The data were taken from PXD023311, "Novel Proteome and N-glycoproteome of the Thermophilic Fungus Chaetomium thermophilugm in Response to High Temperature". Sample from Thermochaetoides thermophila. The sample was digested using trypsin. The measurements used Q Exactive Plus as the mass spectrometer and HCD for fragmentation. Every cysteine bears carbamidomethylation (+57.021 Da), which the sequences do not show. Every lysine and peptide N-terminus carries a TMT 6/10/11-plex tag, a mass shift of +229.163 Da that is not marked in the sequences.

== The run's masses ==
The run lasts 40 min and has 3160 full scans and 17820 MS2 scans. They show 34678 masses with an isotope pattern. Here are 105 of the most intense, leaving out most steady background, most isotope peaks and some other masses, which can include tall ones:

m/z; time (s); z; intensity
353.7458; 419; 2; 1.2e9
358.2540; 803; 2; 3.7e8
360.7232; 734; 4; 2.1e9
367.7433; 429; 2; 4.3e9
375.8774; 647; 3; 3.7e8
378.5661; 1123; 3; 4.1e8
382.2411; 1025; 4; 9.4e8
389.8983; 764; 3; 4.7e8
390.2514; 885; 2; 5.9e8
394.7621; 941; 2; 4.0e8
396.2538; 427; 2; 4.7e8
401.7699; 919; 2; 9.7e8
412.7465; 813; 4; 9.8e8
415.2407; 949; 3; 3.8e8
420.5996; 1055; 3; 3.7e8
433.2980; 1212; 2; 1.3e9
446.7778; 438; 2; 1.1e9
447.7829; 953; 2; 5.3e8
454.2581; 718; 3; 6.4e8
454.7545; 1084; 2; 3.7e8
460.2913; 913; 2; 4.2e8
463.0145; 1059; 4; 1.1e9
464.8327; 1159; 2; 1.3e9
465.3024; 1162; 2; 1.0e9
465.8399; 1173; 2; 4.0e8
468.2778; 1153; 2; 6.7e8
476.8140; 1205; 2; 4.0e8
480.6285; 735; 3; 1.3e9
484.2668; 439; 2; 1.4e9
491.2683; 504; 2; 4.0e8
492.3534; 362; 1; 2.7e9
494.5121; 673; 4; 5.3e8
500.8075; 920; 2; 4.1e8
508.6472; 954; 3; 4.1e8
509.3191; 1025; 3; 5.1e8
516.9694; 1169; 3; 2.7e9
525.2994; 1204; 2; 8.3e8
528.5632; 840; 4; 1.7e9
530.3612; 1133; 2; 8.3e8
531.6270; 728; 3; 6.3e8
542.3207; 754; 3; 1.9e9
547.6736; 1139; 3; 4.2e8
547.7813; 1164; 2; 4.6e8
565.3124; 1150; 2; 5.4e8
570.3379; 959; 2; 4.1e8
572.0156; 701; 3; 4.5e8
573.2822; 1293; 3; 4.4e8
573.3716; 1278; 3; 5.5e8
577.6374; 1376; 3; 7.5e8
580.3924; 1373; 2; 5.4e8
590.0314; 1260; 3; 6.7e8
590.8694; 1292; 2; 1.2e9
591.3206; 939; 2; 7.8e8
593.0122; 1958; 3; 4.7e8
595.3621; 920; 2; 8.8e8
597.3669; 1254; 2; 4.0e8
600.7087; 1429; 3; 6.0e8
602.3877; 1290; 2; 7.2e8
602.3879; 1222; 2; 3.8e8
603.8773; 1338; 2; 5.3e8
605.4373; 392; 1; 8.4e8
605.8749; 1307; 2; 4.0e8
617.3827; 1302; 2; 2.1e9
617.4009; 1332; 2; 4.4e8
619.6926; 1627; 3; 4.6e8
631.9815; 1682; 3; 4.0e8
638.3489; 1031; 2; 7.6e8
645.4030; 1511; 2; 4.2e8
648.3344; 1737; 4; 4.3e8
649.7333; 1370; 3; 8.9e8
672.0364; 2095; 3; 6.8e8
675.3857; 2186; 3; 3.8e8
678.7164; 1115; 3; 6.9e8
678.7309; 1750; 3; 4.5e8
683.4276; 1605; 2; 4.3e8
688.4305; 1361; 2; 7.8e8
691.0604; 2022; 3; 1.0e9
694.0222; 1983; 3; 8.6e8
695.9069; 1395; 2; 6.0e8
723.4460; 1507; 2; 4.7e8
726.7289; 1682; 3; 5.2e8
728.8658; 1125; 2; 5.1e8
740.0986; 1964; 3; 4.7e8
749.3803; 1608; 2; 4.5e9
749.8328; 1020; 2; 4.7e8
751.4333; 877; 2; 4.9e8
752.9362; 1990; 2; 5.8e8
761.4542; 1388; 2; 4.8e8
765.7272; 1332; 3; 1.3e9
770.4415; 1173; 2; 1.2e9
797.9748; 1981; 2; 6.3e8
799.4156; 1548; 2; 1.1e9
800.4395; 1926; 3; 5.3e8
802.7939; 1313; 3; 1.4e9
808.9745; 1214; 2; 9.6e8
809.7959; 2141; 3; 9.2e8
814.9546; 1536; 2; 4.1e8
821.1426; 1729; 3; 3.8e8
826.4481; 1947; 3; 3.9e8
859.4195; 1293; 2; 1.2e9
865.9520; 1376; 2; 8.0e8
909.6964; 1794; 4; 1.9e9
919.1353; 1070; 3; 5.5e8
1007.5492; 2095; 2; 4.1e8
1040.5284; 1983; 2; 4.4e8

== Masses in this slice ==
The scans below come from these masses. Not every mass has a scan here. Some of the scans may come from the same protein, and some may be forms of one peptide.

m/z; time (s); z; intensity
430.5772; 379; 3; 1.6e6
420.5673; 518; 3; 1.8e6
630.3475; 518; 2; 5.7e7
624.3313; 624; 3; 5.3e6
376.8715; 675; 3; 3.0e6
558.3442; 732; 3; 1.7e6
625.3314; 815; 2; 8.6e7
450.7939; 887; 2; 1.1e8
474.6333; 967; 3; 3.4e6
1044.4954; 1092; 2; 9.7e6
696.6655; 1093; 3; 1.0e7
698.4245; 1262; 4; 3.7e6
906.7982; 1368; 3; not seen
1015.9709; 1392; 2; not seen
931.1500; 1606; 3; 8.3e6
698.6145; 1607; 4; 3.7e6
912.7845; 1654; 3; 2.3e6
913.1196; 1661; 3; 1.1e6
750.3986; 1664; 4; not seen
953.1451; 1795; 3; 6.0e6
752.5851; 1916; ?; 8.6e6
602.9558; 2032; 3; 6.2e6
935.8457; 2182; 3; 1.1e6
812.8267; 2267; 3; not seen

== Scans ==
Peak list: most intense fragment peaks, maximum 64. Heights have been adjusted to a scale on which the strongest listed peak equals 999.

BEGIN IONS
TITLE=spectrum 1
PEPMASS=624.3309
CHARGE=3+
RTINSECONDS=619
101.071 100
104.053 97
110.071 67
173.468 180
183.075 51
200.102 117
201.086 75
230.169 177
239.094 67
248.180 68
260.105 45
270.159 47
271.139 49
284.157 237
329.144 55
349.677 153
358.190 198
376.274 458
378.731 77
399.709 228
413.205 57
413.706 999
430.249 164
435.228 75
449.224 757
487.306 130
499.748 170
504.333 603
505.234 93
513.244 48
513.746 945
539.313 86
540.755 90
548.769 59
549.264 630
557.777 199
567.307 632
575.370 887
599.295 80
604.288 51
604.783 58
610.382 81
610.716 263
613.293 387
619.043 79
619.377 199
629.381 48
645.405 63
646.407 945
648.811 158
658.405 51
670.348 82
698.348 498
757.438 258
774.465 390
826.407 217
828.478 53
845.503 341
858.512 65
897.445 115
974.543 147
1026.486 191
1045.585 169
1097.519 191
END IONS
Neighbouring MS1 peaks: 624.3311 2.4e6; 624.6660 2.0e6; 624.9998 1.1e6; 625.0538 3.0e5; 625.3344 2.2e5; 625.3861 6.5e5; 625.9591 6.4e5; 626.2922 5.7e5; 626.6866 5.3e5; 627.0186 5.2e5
Possible peptides:
1) AEHMQAEAQAAQK (confidence 0.99)
Protein: MIF4G domain-containing protein (CTHT_0071550, G0SFP0, Chaetomium thermophilum)
Annotated peaks:
- Imm-Q, 101.071
- Imm-M, 104.053
- Imm-H, 110.071
- internal-AE-H2O, 183.075
- internal-QA, 200.102
- internal-AE, 201.086
- cleaved tag, 230.169
- internal-MQ, 260.105
- internal-AQA, 271.139
- b3^2, 284.157
- internal-QAE, 329.144
- b4^2, 349.677
- y1, 376.274
- b5^2, 413.706
- b2, 430.249
- b6^2, 449.224
- y2-NH3, 487.306
- y2, 504.333
- b7-NH3^2, 505.234
- b7^2, 513.746
- a3, 539.313
- b8-NH3^2, 540.755
- b8^2, 549.264
- b3, 567.307
- y3, 575.370
- b9-H2O^2, 604.288
- b9-NH3^2, 604.783
- b9^2, 613.293
- y4-NH3, 629.381
- y4, 646.407
- b10^2, 648.811
- a4, 670.348
- b4, 698.348
- y5-NH3, 757.438
- y5, 774.465
- b5, 826.407
- y6-NH3, 828.478
- y6, 845.503
- b6, 897.445
- y7, 974.543
- b7, 1026.486
- y8, 1045.585
- b8, 1097.519

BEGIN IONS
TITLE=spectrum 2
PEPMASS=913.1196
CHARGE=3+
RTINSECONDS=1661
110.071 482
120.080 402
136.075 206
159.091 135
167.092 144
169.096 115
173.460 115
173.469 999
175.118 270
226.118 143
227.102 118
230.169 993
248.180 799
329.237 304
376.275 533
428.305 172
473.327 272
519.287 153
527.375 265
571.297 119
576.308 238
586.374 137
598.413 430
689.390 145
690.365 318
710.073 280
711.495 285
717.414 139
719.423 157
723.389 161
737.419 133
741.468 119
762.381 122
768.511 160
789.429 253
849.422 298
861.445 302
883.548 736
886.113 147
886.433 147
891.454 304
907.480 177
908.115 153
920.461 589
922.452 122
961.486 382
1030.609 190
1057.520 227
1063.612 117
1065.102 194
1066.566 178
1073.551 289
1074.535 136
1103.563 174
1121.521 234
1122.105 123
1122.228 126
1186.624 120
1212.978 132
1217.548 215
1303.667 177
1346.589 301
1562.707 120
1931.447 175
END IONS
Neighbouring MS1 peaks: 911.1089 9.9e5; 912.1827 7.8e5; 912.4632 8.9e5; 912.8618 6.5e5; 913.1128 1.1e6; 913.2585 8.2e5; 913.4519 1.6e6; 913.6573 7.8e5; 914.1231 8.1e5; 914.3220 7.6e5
Possible peptides:
1) VVVAIGDFM(ox)NVECHACIGGTSVR selected as M+1 (confidence 0.99)
Protein: ATP-dependent RNA helicase eIF4A (CTHT_0067210, G0SGQ7, Chaetomium thermophilum)
Annotated peaks:
- Imm-H, 110.071
- Imm-F, 120.080
- y1, 175.118
- cleaved tag, 230.169
- b1, 329.237
- b2, 428.305
- y5, 519.287
- b3, 527.375
- y6, 576.308
- b4, 598.413
- y7, 689.390
- b5, 711.495
- b6, 768.511
- y8, 849.422
- b7, 883.548
- parent-CH4SO^3, 891.454
- y9, 920.461
- b8, 1030.609
- y10, 1057.520
- y11, 1217.548
- y12, 1346.589

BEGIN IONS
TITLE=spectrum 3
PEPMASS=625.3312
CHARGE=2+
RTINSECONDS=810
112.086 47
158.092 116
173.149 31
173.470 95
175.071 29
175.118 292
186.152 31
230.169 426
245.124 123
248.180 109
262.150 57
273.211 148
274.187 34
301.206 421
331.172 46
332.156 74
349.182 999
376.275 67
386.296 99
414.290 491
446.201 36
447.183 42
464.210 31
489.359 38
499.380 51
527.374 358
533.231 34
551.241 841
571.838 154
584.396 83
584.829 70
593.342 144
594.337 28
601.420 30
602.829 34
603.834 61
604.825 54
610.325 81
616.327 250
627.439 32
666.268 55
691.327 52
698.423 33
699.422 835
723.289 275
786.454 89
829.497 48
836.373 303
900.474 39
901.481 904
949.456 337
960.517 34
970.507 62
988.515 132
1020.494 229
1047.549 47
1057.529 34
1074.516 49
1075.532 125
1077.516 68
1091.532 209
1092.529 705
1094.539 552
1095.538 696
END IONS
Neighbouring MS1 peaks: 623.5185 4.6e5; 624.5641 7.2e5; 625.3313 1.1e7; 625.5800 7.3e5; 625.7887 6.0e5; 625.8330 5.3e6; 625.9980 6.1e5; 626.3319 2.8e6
Possible peptides:
1) ALIGDSDSSR (confidence 0.99)
Protein: MIF4G domain-containing protein (CTHT_0071550, G0SFP0, Chaetomium thermophilum)
Annotated peaks:
- Imm-R-NH3, 112.086
- y1-NH3, 158.092
- internal-SS, 175.071
- y1, 175.118
- cleaved tag, 230.169
- y2-NH3, 245.124
- y2, 262.150
- a1, 273.211
- b1, 301.206
- y3-H2O, 331.172
- y3-NH3, 332.156
- y3, 349.182
- a2, 386.296
- b2, 414.290
- y4-H2O, 446.201
- y4-NH3, 447.183
- y4, 464.210
- a3, 499.380
- b3, 527.374
- y5-H2O, 533.231
- y5, 551.241
- b4, 584.396
- parent-H2O^2, 616.327
- y6, 666.268
- b5, 699.422
- y7, 723.289
- b6, 786.454
- y8, 836.373
- b7, 901.481
- y9, 949.456
- a8, 960.517
- b8-H2O, 970.507
- b8, 988.515
- b9-H2O, 1057.529

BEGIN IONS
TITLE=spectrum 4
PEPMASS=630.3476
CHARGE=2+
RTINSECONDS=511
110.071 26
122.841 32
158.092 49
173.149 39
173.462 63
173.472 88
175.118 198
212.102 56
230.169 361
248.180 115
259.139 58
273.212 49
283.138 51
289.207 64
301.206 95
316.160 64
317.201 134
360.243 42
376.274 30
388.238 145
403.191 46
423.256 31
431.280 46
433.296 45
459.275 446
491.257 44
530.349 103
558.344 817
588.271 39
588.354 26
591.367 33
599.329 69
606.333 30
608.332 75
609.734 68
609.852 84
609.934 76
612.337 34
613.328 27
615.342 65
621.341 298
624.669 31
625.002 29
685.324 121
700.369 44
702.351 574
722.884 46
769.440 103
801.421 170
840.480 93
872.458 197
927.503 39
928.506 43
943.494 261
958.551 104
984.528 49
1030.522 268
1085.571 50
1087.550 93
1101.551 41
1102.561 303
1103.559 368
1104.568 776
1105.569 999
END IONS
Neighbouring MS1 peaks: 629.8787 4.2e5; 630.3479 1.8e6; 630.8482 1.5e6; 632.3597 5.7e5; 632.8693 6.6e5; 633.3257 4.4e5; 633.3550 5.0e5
Possible peptides:
1) SAAVPNASGTR (confidence 0.99)
Protein: Chromatin modification-related protein EAF6 (CTHT_0056650, G0SCB7, Chaetomium thermophilum)
Annotated peaks:
- y1-NH3, 158.092
- y1, 175.118
- internal-PN, 212.102
- cleaved tag, 230.169
- y2-NH3, 259.139
- internal-PNA, 283.138
- a1, 289.207
- y3-NH3, 316.160
- b1, 317.201
- a2, 360.243
- b2, 388.238
- y4-NH3, 403.191
- a3, 431.280
- b3, 459.275
- y5, 491.257
- a4, 530.349
- b4, 558.344
- y6-NH3, 588.271
- parent-H2O^2, 621.341
- y7-NH3, 685.324
- y7, 702.351
- b6, 769.440
- y8, 801.421
- b7, 840.480
- y9, 872.458
- b8, 927.503
- b8 iso1, 928.506
- y10, 943.494
- b9, 984.528
- b10, 1085.571

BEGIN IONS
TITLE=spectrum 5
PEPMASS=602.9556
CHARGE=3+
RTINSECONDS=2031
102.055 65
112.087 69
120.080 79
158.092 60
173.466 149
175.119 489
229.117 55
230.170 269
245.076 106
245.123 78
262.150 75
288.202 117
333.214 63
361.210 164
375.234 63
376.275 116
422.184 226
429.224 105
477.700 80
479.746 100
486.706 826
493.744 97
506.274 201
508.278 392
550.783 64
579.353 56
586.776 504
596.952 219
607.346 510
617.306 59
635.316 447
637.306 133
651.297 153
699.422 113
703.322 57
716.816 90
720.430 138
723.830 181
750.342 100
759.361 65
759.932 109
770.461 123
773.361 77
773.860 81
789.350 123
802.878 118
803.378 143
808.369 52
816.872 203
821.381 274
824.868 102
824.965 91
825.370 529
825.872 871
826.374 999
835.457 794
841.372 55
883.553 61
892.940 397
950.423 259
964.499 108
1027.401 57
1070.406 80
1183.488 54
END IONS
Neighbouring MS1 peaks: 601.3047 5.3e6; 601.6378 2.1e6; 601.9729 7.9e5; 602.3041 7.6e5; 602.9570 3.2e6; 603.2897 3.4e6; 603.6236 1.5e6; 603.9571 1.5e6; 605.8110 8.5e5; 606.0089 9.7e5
Possible peptides:
1) MFVLDEADEMLSR and a sodium ion in place of a proton (+21.982 Da), position not fixed by the fragments (confidence 0.90)
Protein: ATP-dependent RNA helicase eIF4A (CTHT_0067210, G0SGQ7, Chaetomium thermophilum)
Annotated peaks:
- Imm-E, 102.055
- Imm-R-NH3, 112.087
- Imm-F, 120.080
- y1-NH3, 158.092
- y1, 175.119
- internal-LD, 229.117
- cleaved tag, 230.170
- internal-DE, 245.076
- y2-NH3, 245.123
- y2, 262.150
- a1, 333.214
- b1, 361.210
- y3, 375.234
- y8-H2O^2, 477.700
- y8^2, 486.706
- y4, 506.274
- b2, 508.278
- a3, 579.353
- parent-H2O^3, 596.952
- b3, 607.346
- y5-H2O, 617.306
- y5, 635.316
- b4, 720.430
- y12^2, 723.830
- y6, 750.342
- y7, 821.381
- b5, 835.457
- y9-NH3, 1070.406
- y10-NH3, 1183.488

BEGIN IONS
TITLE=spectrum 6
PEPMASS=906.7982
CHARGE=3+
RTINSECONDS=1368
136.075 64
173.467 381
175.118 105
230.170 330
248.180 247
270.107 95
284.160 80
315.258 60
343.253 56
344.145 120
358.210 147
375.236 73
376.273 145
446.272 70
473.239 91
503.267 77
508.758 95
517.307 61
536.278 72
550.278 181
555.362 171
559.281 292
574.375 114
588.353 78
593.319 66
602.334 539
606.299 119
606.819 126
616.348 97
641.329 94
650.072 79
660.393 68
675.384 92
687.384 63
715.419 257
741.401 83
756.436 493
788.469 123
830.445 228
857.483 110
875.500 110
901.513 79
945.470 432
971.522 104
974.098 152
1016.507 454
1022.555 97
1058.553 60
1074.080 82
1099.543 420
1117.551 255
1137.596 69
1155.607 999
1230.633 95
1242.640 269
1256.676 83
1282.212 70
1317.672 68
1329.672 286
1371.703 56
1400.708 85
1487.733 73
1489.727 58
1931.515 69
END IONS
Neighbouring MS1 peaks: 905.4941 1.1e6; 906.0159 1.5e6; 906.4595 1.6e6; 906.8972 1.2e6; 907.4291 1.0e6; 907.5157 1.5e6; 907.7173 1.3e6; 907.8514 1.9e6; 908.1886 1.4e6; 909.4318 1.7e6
Possible peptides:
1) ESGVLDDATLSASSPSNTPAAAASLR selected as M+1 (confidence 0.99)
Protein: Peroxisomal biogenesis factor 3-like protein (CTHT_0023210, G0S4R0, Chaetomium thermophilum)
Annotated peaks:
- y1, 175.118
- cleaved tag, 230.170
- internal-LDD, 344.145
- y3-NH3, 358.210
- y3, 375.236
- y4, 446.272
- b3, 503.267
- y5, 517.307
- b4, 602.334
- b5, 715.419
- y8, 756.436
- b6, 830.445
- y9, 857.483
- b7, 945.470
- y10, 971.522
- b8, 1016.507
- y11, 1058.553
- b9-H2O, 1099.543
- b9, 1117.551
- y12-H2O, 1137.596
- y12, 1155.607
- b10, 1230.633
- y13, 1242.640
- b11, 1317.672
- y14, 1329.672
- y15, 1400.708
- y16, 1487.733

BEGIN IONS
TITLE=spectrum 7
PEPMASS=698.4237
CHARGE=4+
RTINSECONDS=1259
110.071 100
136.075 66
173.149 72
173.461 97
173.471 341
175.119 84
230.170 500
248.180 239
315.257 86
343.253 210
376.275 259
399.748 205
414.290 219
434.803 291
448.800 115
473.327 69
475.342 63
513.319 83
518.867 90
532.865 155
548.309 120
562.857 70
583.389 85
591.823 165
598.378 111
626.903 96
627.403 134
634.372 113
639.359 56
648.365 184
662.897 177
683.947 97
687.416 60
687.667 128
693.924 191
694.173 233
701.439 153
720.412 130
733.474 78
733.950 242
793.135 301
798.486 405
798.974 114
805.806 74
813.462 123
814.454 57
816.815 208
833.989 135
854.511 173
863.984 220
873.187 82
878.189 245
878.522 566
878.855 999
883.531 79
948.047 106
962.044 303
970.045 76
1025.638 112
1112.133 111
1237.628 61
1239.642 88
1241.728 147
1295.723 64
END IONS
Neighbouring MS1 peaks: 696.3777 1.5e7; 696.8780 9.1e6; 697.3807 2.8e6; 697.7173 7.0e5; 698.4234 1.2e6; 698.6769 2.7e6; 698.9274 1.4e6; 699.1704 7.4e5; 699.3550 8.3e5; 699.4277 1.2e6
Possible peptides: none found

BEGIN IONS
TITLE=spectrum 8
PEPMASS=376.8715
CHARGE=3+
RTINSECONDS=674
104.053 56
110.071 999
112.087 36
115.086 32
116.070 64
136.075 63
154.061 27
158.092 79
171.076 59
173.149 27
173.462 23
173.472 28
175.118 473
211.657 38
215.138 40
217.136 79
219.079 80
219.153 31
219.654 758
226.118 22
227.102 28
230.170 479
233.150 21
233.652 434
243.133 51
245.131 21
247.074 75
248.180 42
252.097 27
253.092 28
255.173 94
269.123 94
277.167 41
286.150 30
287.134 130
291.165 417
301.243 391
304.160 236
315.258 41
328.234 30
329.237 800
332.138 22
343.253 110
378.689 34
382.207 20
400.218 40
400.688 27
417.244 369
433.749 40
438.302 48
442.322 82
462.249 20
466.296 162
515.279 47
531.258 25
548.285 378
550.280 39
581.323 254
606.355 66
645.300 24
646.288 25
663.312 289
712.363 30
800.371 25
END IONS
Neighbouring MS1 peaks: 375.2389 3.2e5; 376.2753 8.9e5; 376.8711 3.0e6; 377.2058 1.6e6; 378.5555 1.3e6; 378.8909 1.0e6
Possible peptides:
1) VHDMIQ(deam)R (confidence 0.99)
Protein: ATP-dependent RNA helicase eIF4A (CTHT_0067210, G0SGQ7, Chaetomium thermophilum)
Annotated peaks:
- Imm-M, 104.053
- Imm-H, 110.071
- Imm-R-NH3, 112.087
- y1-NH3, 158.092
- y1, 175.118
- internal-IQ(deam)-CO, 215.138
- internal-MI-CO, 217.136
- internal-DM-CO, 219.079
- cleaved tag, 230.170
- b2^2, 233.652
- internal-IQ(deam), 243.133
- internal-MI, 245.131
- internal-DM, 247.074
- internal-HD, 253.092
- y2-H2O, 286.150
- y2-NH3, 287.134
- b3^2, 291.165
- a1, 301.243
- y2, 304.160
- b1, 329.237
- y3-NH3, 400.218
- y6^2, 400.688
- y3, 417.244
- a2, 438.302
- b2, 466.296
- y4-NH3, 531.258
- y4, 548.285
- b3, 581.323
- y5-H2O, 645.300
- y5-NH3, 646.288
- y5, 663.312
- b4, 712.363
- y6, 800.371

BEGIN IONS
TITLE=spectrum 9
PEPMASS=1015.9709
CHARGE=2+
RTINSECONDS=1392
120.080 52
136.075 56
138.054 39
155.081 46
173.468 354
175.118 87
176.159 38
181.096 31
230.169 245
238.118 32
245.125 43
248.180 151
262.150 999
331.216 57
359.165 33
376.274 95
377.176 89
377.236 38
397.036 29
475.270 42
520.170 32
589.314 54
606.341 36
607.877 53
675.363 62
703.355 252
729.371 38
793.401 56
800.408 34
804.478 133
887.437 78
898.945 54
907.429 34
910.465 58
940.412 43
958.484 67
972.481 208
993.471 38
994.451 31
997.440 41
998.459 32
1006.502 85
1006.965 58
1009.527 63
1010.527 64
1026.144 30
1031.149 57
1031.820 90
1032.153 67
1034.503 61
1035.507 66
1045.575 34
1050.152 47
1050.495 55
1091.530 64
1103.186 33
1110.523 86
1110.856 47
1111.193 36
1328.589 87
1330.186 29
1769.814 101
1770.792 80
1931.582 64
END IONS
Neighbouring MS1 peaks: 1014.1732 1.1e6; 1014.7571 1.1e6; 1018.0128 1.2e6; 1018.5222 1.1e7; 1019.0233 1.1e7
Possible peptides:
1) TGSNNPSFGPTSMFN(deam)SR (confidence 0.99)
Protein: MIF4G domain-containing protein (CTHT_0071550, G0SFP0, Chaetomium thermophilum)
Annotated peaks:
- Imm-F, 120.080
- internal-GP, 155.081
- y1, 175.118
- cleaved tag, 230.169
- y2-NH3, 245.125
- y2, 262.150
- b1, 331.216
- y3-H2O, 359.165
- y3, 377.176
- b3, 475.270
- b4, 589.314
- a5, 675.363
- b5, 703.355
- b6, 800.408
- b7, 887.437
- y8, 940.412
- y9, 997.440
- parent-H2O^2, 1006.965
- b8, 1034.503
- b8 iso1, 1035.507
- b9, 1091.530
- y12, 1328.589

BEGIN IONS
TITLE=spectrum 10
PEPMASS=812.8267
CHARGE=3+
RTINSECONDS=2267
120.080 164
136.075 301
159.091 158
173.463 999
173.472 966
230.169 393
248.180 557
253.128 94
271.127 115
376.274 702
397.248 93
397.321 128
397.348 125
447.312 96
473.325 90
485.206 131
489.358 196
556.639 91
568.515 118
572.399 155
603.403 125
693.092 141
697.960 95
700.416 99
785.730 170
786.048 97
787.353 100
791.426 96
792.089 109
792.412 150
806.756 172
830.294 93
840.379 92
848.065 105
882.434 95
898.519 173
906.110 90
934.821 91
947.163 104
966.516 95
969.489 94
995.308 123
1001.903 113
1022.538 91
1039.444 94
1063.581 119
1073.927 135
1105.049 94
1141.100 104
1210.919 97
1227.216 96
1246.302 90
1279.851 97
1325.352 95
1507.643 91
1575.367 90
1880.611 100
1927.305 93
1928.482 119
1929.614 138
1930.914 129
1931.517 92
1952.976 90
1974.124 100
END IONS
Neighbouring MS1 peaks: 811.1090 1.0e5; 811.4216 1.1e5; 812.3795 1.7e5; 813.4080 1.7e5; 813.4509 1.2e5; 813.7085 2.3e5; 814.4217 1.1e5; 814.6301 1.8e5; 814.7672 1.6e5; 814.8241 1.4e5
Possible peptides: none found

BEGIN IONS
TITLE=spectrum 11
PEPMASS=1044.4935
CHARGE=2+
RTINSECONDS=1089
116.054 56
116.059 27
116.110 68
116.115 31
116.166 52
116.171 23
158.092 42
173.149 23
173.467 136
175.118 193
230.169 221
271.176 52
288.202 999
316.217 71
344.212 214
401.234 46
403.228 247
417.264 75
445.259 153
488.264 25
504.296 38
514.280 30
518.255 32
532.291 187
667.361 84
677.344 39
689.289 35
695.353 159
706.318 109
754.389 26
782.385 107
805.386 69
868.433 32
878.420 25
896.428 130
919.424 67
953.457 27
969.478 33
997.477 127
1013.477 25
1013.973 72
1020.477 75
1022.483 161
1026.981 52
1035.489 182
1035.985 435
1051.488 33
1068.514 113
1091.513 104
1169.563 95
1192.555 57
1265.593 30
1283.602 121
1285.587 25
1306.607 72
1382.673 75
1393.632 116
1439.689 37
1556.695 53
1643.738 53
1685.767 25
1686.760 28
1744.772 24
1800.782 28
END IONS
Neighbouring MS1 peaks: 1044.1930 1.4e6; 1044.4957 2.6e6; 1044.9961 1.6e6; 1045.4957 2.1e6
Possible peptides:
1) NTSYSNTATNVGMDDLR (confidence 0.99)
Protein: MIF4G domain-containing protein (CTHT_0071550, G0SFP0, Chaetomium thermophilum)
Annotated peaks:
- y1-NH3, 158.092
- y1, 175.118
- cleaved tag, 230.169
- y2-NH3, 271.176
- y2, 288.202
- a1, 316.217
- b1, 344.212
- y3, 403.228
- a2, 417.264
- b2, 445.259
- a3, 504.296
- b3-H2O, 514.280
- y4, 518.255
- b3, 532.291
- a4, 667.361
- b4-H2O, 677.344
- y6-NH3, 689.289
- b4, 695.353
- y6, 706.318
- a5, 754.389
- b5, 782.385
- y7, 805.386
- a6, 868.433
- b6-H2O, 878.420
- b6, 896.428
- y8, 919.424
- a7, 969.478
- b7, 997.477
- y9, 1020.477
- parent-H2O^2, 1035.489
- parent-NH3^2, 1035.985
- b8-NH3, 1051.488
- b8, 1068.514
- y10, 1091.513
- b9, 1169.563
- y11, 1192.555
- b10-H2O, 1265.593
- b10, 1283.602
- y12, 1306.607
- b11, 1382.673
- y13, 1393.632
- b12, 1439.689
- y14, 1556.695
- y15, 1643.738
- b14, 1685.767
- b14 iso1, 1686.760
- y16, 1744.772
- b15, 1800.782

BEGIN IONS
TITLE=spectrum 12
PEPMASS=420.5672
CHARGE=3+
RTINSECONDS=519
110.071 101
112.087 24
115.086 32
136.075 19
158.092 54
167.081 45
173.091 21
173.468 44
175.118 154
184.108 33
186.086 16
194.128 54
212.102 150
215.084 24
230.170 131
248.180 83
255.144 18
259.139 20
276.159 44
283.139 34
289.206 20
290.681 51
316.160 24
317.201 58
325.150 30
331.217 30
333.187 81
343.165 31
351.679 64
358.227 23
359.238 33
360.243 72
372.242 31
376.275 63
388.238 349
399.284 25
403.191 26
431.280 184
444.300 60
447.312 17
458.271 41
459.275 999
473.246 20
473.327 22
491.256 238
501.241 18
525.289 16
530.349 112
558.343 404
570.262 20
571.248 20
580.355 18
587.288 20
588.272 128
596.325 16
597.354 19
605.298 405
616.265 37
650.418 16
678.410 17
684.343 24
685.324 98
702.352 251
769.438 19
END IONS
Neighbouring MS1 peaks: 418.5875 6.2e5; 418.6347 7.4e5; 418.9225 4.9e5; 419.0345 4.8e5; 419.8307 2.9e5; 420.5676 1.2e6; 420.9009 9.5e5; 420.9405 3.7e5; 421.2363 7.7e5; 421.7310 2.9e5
The same neutral mass as scan 4, at another charge and at about the same time. The peaks in common include scan 4's b1, b2, b3, b4, b6, y1, y5 and y7.
Possible peptides:
1) SAAVPNASGTR (confidence 0.99)
Protein: Chromatin modification-related protein EAF6 (CTHT_0056650, G0SCB7, Chaetomium thermophilum)
Annotated peaks:
- Imm-R-NH3, 112.087
- y1-NH3, 158.092
- y1, 175.118
- internal-PN-CO, 184.108
- internal-NA, 186.086
- internal-PN, 212.102
- cleaved tag, 230.170
- y2-NH3, 259.139
- internal-PNA, 283.139
- a1, 289.206
- y3-NH3, 316.160
- b1, 317.201
- y3, 333.187
- y7-NH3^2, 343.165
- y7^2, 351.679
- a2, 360.243
- b2, 388.238
- y4-NH3, 403.191
- a3, 431.280
- b3, 459.275
- y5-H2O, 473.246
- y5, 491.256
- a4, 530.349
- b4, 558.343
- y6-H2O, 587.288
- y6-NH3, 588.272
- y6, 605.298
- y7-H2O, 684.343
- y7-NH3, 685.324
- y7, 702.352
- b6, 769.438

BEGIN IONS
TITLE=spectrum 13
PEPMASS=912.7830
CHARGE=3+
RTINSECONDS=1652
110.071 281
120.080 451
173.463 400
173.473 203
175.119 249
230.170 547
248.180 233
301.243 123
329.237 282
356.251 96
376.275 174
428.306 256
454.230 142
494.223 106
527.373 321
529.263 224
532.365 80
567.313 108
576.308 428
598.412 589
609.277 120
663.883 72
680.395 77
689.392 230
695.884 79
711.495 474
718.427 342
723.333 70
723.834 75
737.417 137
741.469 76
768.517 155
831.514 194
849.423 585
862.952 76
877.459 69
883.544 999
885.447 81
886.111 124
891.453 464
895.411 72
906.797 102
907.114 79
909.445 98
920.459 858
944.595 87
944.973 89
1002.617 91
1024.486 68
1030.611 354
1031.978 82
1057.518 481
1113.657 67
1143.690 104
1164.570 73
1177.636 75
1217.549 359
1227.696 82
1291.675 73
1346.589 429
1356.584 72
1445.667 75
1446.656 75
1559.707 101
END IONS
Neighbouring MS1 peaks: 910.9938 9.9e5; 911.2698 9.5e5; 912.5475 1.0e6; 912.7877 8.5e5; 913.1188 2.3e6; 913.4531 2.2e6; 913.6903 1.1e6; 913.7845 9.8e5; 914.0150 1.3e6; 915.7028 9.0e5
Possible peptides:
1) VVVAIGDFM(ox)NVECHACIGGTSVR (confidence 0.99)
Protein: ATP-dependent RNA helicase eIF4A (CTHT_0067210, G0SGQ7, Chaetomium thermophilum)
Annotated peaks:
- Imm-H, 110.071
- Imm-F, 120.080
- y1, 175.119
- cleaved tag, 230.170
- a1, 301.243
- b1, 329.237
- b2, 428.306
- b3, 527.373
- y10^2, 529.263
- y6, 576.308
- b4, 598.412
- y11^2, 609.277
- y7, 689.392
- b5, 711.495
- y13^2, 723.333
- y13^2 iso1, 723.834
- b6, 768.517
- y8, 849.423
- b7, 883.544
- parent-CH4SO^3, 891.453
- parent-NH3^3, 907.114
- y9, 920.459
- a8, 1002.617
- b16^2, 1024.486
- b8, 1030.611
- y10, 1057.518
- b9, 1177.636
- y11, 1217.549
- b10-CH4SO, 1227.696
- y12, 1346.589
- y13, 1445.667
- y14, 1559.707

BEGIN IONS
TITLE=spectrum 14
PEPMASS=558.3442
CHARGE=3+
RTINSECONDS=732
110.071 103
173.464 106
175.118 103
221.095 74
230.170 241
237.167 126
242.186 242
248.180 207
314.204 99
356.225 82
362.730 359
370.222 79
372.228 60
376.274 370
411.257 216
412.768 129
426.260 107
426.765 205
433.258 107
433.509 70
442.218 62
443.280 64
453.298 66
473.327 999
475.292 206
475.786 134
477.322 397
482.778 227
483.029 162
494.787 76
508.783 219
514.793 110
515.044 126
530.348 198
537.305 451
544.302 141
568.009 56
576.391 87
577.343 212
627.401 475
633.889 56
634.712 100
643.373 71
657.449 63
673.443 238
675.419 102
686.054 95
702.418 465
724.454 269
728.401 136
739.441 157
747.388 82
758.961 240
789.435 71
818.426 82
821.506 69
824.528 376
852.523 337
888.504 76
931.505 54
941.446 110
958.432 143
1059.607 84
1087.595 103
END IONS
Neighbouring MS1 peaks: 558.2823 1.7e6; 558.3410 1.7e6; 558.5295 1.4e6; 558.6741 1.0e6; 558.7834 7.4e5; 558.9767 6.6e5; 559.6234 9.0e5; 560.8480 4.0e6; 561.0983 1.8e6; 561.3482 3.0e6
Possible peptides:
1) RGPGAALPPPGPK (confidence 0.99)
Protein: Putative pre-mRNA splicing protein (CTHT_0006330, G0RYD8, Chaetomium thermophilum)
Annotated peaks:
- cleaved tag, 230.170
- y2^2, 237.167
- y4^2, 314.204
- y5^2, 362.730
- b6^2, 370.222
- y1, 376.274
- y6^2, 411.257
- b7^2, 426.765
- y2, 473.327
- b8^2, 475.292
- y3, 530.348
- y4, 627.401
- y5, 724.454
- b6, 739.441
- y6, 821.506
- a7, 824.528
- b7, 852.523

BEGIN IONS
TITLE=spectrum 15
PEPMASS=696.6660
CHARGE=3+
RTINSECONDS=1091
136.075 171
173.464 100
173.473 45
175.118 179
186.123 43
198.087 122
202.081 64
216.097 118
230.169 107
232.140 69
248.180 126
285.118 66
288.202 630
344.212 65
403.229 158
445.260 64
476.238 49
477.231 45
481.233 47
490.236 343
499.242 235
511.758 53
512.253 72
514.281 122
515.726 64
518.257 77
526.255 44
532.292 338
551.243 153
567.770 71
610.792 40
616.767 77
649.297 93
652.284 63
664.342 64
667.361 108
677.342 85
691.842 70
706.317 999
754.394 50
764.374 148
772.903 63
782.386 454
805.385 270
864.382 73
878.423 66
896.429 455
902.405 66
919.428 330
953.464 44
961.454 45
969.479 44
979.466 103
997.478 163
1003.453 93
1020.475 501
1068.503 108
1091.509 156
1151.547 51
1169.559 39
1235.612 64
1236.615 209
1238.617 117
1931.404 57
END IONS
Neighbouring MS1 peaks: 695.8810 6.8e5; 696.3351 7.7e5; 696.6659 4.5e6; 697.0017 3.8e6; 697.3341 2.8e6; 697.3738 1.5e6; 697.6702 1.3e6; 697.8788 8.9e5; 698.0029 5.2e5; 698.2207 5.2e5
The same neutral mass as scan 11, in a different charge state and at about the same time. The peaks in common include that scan's y2, y3, y4, y6, y7, y8, y9 and y10.
Possible peptides:
1) NTSYSNTATNVGMDDLR (confidence 0.99)
Protein: MIF4G domain-containing protein (CTHT_0071550, G0SFP0, Chaetomium thermophilum)
Annotated peaks:
- Imm-Y, 136.075
- y1, 175.118
- internal-NT-H2O, 198.087
- internal-SN, 202.081
- internal-NT, 216.097
- cleaved tag, 230.169
- y2, 288.202
- b1, 344.212
- y3, 403.229
- b2, 445.260
- b3-H2O, 514.281
- y4, 518.257
- b3, 532.292
- y5, 649.297
- b4-H2O, 677.342
- y6, 706.317
- a5, 754.394
- b5-H2O, 764.374
- b5, 782.386
- y7, 805.385
- y16-NH3^2, 864.382
- b6-H2O, 878.423
- b6, 896.429
- y8-NH3, 902.405
- y8, 919.428
- a7, 969.479
- b7-H2O, 979.466
- b7, 997.478
- y9-NH3, 1003.453
- y9, 1020.475
- y10, 1091.509
- b9-H2O, 1151.547
- b9, 1169.559

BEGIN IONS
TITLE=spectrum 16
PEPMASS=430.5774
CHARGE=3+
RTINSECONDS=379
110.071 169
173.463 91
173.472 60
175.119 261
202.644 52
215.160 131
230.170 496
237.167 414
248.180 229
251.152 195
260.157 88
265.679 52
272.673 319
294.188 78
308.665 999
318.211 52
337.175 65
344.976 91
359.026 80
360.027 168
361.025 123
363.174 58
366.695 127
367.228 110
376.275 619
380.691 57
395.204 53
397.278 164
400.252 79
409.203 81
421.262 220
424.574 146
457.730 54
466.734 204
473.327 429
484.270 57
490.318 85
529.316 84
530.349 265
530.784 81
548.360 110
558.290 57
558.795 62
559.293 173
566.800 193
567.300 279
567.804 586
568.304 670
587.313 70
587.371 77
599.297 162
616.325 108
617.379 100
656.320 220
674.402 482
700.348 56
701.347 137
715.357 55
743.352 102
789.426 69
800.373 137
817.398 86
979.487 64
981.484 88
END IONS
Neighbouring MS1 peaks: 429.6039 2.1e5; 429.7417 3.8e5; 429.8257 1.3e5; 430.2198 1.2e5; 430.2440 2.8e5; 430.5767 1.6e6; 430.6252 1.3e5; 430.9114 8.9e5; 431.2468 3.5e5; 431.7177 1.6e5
Possible peptides:
1) RDDGSGPK (confidence 0.99)
Protein: Chromatin modification-related protein EAF6 (CTHT_0056650, G0SCB7, Chaetomium thermophilum)
Annotated peaks:
- cleaved tag, 230.170
- y2^2, 237.167
- b2^2, 251.152
- y3^2, 265.679
- b3^2, 308.665
- b4^2, 337.175
- y1, 376.275
- b5^2, 380.691
- b6^2, 409.203
- parent-H2O^3, 424.574
- b7^2, 457.730
- y2, 473.327
- b2-NH3, 484.270
- y3, 530.349
- b3-NH3, 599.297
- b3, 616.325
- y4, 617.379
- b4-NH3, 656.320
- y5, 674.402
- b5-NH3, 743.352
- y6, 789.426
- b6-NH3, 800.373
- b6, 817.398

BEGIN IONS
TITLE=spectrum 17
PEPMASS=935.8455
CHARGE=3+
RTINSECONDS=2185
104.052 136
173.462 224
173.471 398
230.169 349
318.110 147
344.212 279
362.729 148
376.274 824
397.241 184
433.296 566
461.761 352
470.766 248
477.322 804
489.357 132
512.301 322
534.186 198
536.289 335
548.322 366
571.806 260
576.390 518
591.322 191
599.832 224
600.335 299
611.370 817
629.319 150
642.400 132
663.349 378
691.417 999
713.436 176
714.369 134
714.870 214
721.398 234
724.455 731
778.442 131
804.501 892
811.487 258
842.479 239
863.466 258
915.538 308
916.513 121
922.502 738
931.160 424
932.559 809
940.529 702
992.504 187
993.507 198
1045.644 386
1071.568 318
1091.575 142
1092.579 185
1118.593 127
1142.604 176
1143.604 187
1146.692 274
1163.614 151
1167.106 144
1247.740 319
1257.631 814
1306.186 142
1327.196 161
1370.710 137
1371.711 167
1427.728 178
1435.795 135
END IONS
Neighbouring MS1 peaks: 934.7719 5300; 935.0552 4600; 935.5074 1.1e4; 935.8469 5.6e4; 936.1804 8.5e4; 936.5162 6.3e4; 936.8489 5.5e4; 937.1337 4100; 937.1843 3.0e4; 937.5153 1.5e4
Possible peptides:
1) NPAVLSEMADLGMTTLQLDVTK (confidence 0.99)
Protein: Acylglycerone-phosphate reductase-like protein (CTHT_0037250, G0S7W7, Chaetomium thermophilum)
Annotated peaks:
- Imm-M, 104.052
- cleaved tag, 230.169
- internal-MAD, 318.110
- b1, 344.212
- y1, 376.274
- y2, 477.322
- b3, 512.301
- y3, 576.390
- b4, 611.370
- y4, 691.417
- b5, 724.455
- y5, 804.501
- b6, 811.487
- y6-NH3, 915.538
- y6, 932.559
- b7, 940.529
- y7, 1045.644
- b8, 1071.568
- b9, 1142.604
- b9 iso1, 1143.604
- y8, 1146.692
- y9, 1247.740
- b10, 1257.631
- b11, 1370.710
- b11 iso1, 1371.711
- b12, 1427.728
- y11, 1435.795

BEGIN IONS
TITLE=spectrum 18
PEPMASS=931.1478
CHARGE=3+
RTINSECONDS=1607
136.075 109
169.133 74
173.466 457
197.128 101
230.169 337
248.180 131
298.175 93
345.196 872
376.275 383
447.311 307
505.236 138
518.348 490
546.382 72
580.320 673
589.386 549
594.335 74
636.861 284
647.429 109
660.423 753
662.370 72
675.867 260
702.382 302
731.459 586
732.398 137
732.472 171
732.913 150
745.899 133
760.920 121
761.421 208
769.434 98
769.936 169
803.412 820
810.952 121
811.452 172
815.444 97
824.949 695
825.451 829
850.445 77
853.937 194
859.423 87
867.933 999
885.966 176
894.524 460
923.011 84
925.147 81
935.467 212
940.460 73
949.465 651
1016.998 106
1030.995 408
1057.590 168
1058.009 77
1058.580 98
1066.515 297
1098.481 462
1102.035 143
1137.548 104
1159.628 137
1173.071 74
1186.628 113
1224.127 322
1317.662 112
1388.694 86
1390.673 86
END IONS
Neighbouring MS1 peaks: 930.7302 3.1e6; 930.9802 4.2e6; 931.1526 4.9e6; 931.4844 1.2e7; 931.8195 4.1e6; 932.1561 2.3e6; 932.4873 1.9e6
Possible peptides:
1) N(deam)GKGEVDLMSDEYYAAAAAK (confidence 0.99)
Protein: MIF4G domain-containing protein (CTHT_0071550, G0SFP0, Chaetomium thermophilum)
Annotated peaks:
- Imm-Y, 136.075
- cleaved tag, 230.169
- b1, 345.196
- y1, 376.275
- y2, 447.311
- y3, 518.348
- b7^2, 580.320
- y4, 589.386
- b8^2, 636.861
- y5, 660.423
- b9^2, 702.382
- y6, 731.459
- b10^2, 745.899
- b11^2, 803.412
- b12-NH3^2, 859.423
- b12^2, 867.933
- y7, 894.524
- parent-H2O^3, 925.147
- b13-H2O^2, 940.460
- b13^2, 949.465
- b14^2, 1030.995
- y8, 1057.590
- b15-NH3^2, 1058.009
- b15^2, 1066.515
- b16^2, 1102.035
- b17^2, 1137.548
- b7, 1159.628
- b18^2, 1173.071
- y9, 1186.628
- y19^2, 1224.127
- y11, 1388.694

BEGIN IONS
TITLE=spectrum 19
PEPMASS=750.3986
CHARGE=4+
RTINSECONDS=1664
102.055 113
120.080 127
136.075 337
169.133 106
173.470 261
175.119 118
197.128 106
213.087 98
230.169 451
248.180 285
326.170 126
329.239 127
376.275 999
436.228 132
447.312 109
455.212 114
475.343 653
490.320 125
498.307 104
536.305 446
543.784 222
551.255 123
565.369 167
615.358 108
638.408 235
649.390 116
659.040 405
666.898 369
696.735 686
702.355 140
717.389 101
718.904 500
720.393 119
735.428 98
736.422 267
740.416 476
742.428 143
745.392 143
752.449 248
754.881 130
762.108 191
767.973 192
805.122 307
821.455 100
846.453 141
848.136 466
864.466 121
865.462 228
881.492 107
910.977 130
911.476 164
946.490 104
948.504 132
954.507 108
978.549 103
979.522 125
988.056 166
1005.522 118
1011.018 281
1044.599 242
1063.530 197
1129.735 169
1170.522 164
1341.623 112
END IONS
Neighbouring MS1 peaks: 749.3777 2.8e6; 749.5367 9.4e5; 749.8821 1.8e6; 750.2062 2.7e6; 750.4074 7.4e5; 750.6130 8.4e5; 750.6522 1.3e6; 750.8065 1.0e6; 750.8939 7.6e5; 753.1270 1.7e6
Possible peptides:
1) KLLEFQDM(ox)PDEAEIESLCK (confidence 0.99)
Protein: MIF4G domain-containing protein (CTHT_0071550, G0SFP0, Chaetomium thermophilum)
Annotated peaks:
- Imm-E, 102.055
- Imm-F, 120.080
- cleaved tag, 230.169
- y1, 376.275
- y2, 536.305
- y3, 649.390
- b7^2, 666.898
- y4, 736.422
- b8^2, 740.416
- b10^2, 846.453
- y5, 865.462
- b11^2, 910.977
- b11^2 iso1, 911.476
- b12^2, 946.490
- y6, 978.549
- b13^2, 1011.018

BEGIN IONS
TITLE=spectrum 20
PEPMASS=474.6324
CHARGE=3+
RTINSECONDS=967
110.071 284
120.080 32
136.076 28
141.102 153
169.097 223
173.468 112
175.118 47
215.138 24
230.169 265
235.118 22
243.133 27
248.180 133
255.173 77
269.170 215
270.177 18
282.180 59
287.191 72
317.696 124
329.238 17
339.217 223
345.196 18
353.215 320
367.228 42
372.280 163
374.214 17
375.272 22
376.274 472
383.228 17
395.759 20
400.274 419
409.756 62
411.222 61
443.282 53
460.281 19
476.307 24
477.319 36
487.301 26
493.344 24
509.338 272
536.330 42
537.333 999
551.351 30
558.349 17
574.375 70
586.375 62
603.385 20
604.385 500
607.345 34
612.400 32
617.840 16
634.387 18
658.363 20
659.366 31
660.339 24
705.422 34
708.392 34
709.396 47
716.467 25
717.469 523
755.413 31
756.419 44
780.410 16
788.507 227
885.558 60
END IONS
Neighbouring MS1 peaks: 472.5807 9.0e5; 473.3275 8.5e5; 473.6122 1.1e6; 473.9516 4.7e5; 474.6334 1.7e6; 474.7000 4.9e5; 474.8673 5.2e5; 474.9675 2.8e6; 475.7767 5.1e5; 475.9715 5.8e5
Possible peptides:
1) GIHPALEVK (confidence 0.99)
Protein: Autophagy-related protein 13 (CTHT_0042310, G0SAH5, Chaetomium thermophilum)
Annotated peaks:
- Imm-H, 110.071
- internal-PA-CO, 141.102
- internal-PA, 169.097
- internal-LE-CO, 215.138
- cleaved tag, 230.169
- internal-HP, 235.118
- internal-LE, 243.133
- b3^2, 269.170
- internal-PAL, 282.180
- b1, 287.191
- b4^2, 317.696
- b5^2, 353.215
- a2, 372.280
- y1, 376.274
- b2, 400.274
- b6^2, 409.756
- internal-PALE, 411.222
- y6^2, 443.282
- a3, 509.338
- b3, 537.333
- y3-H2O, 586.375
- y3, 604.385
- b4, 634.387
- b5, 705.422
- y4, 717.469
- y5, 788.507
- y6, 885.558

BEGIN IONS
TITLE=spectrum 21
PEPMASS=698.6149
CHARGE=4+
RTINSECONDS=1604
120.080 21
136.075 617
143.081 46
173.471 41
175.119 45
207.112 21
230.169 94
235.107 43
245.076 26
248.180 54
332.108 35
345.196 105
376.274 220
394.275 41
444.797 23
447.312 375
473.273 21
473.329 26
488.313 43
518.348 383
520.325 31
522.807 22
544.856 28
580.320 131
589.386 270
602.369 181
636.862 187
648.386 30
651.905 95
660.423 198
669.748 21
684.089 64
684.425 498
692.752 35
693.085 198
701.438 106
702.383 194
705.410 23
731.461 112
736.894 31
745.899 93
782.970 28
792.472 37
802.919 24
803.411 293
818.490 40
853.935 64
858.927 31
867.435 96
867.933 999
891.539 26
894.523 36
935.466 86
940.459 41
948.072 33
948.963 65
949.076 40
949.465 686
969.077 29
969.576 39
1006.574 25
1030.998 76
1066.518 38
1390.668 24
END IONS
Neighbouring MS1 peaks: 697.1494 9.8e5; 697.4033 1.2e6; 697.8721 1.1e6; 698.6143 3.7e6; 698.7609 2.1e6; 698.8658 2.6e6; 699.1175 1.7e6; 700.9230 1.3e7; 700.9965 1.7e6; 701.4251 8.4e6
Same neutral mass as scan 18, in a different charge state and at about the same time. Shared peaks include scan 18's b15^2, y1, y2, y3, y4, y5, y6 and y7.
Possible peptides:
1) N(deam)GKGEVDLMSDEYYAAAAAK (confidence 0.99)
Protein: MIF4G domain-containing protein (CTHT_0071550, G0SFP0, Chaetomium thermophilum)
Annotated peaks:
- Imm-Y, 136.075
- internal-AA, 143.081
- internal-YA-CO, 207.112
- cleaved tag, 230.169
- internal-YA, 235.107
- internal-DE, 245.076
- internal-SDE, 332.108
- b1, 345.196
- y1, 376.274
- y2, 447.312
- b5^2, 473.273
- y3, 518.348
- b6^2, 522.807
- b7^2, 580.320
- y4, 589.386
- b8^2, 636.862
- y5, 660.423
- b9^2, 702.383
- y6, 731.461
- b10-H2O^2, 736.894
- b10^2, 745.899
- b11^2, 803.411
- b12-H2O^2, 858.927
- b12^2, 867.933
- y7, 894.523
- b13-H2O^2, 940.459
- b13^2, 949.465
- b14^2, 1030.998
- b15^2, 1066.518

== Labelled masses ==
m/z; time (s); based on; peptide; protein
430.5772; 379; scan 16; RDDGSGPK; Chromatin modification-related protein EAF6 (G0SCB7)
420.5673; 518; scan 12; SAAVPNASGTR; Chromatin modification-related protein EAF6 (G0SCB7)
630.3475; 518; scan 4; SAAVPNASGTR; Chromatin modification-related protein EAF6 (G0SCB7)
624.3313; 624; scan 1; AEHMQAEAQAAQK; MIF4G domain-containing protein (G0SFP0)
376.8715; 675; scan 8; VHDMIQ(deam)R; ATP-dependent RNA helicase eIF4A (G0SGQ7)
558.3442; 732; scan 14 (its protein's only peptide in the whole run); RGPGAALPPPGPK; Putative pre-mRNA splicing protein (G0RYD8) (rests on one peptide)
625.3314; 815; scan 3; ALIGDSDSSR; MIF4G domain-containing protein (G0SFP0)
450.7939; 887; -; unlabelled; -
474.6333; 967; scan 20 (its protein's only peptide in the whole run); GIHPALEVK; Autophagy-related protein 13 (G0SAH5) (rests on one peptide)
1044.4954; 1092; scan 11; NTSYSNTATNVGMDDLR; MIF4G domain-containing protein (G0SFP0)
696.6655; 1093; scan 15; NTSYSNTATNVGMDDLR; MIF4G domain-containing protein (G0SFP0)
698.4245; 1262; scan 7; unlabelled; -
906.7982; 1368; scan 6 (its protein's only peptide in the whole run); ESGVLDDATLSASSPSNTPAAAASLR selected as M+1; Peroxisomal biogenesis factor 3-like protein (G0S4R0) (rests on one peptide)
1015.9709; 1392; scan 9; TGSNNPSFGPTSMFN(deam)SR; MIF4G domain-containing protein (G0SFP0)
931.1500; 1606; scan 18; N(deam)GKGEVDLMSDEYYAAAAAK; MIF4G domain-containing protein (G0SFP0)
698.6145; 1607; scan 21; N(deam)GKGEVDLMSDEYYAAAAAK; MIF4G domain-containing protein (G0SFP0)
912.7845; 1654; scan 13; VVVAIGDFM(ox)NVECHACIGGTSVR; ATP-dependent RNA helicase eIF4A (G0SGQ7)
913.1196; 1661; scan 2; VVVAIGDFM(ox)NVECHACIGGTSVR selected as M+1; ATP-dependent RNA helicase eIF4A (G0SGQ7)
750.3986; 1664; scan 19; KLLEFQDM(ox)PDEAEIESLCK; MIF4G domain-containing protein (G0SFP0)
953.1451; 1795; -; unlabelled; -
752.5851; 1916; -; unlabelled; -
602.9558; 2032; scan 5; MFVLDEADEMLSR + a sodium ion in place of a proton (+21.982 Da) (site open); ATP-dependent RNA helicase eIF4A (G0SGQ7)
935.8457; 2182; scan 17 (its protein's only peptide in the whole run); NPAVLSEMADLGMTTLQLDVTK; Acylglycerone-phosphate reductase-like protein (G0S7W7) (rests on one peptide)
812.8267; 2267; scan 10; unlabelled; -

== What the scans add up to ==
- Scans 1, 3, 9, 11, 15, 18, 19 and 21: 6 peptides of MIF4G domain-containing protein (CTHT_0071550, G0SFP0, Chaetomium thermophilum). These scans cover residues 1026-1035, 1309-1328, 1358-1376, 1447-1459, 1485-1501 and 1510-1526 of its 1608 residues.
- Scans 2, 5, 8 and 13: 3 peptides of ATP-dependent RNA helicase eIF4A (CTHT_0067210, G0SGQ7, Chaetomium thermophilum). These scans cover residues 111-133, 153-159 and 169-181 of its 397 residues.
- Scans 4, 12 and 16: 2 peptides of Chromatin modification-related protein EAF6 (CTHT_0056650, G0SCB7, Chaetomium thermophilum). These scans cover residues 217-227 and 381-388 of its 908 residues.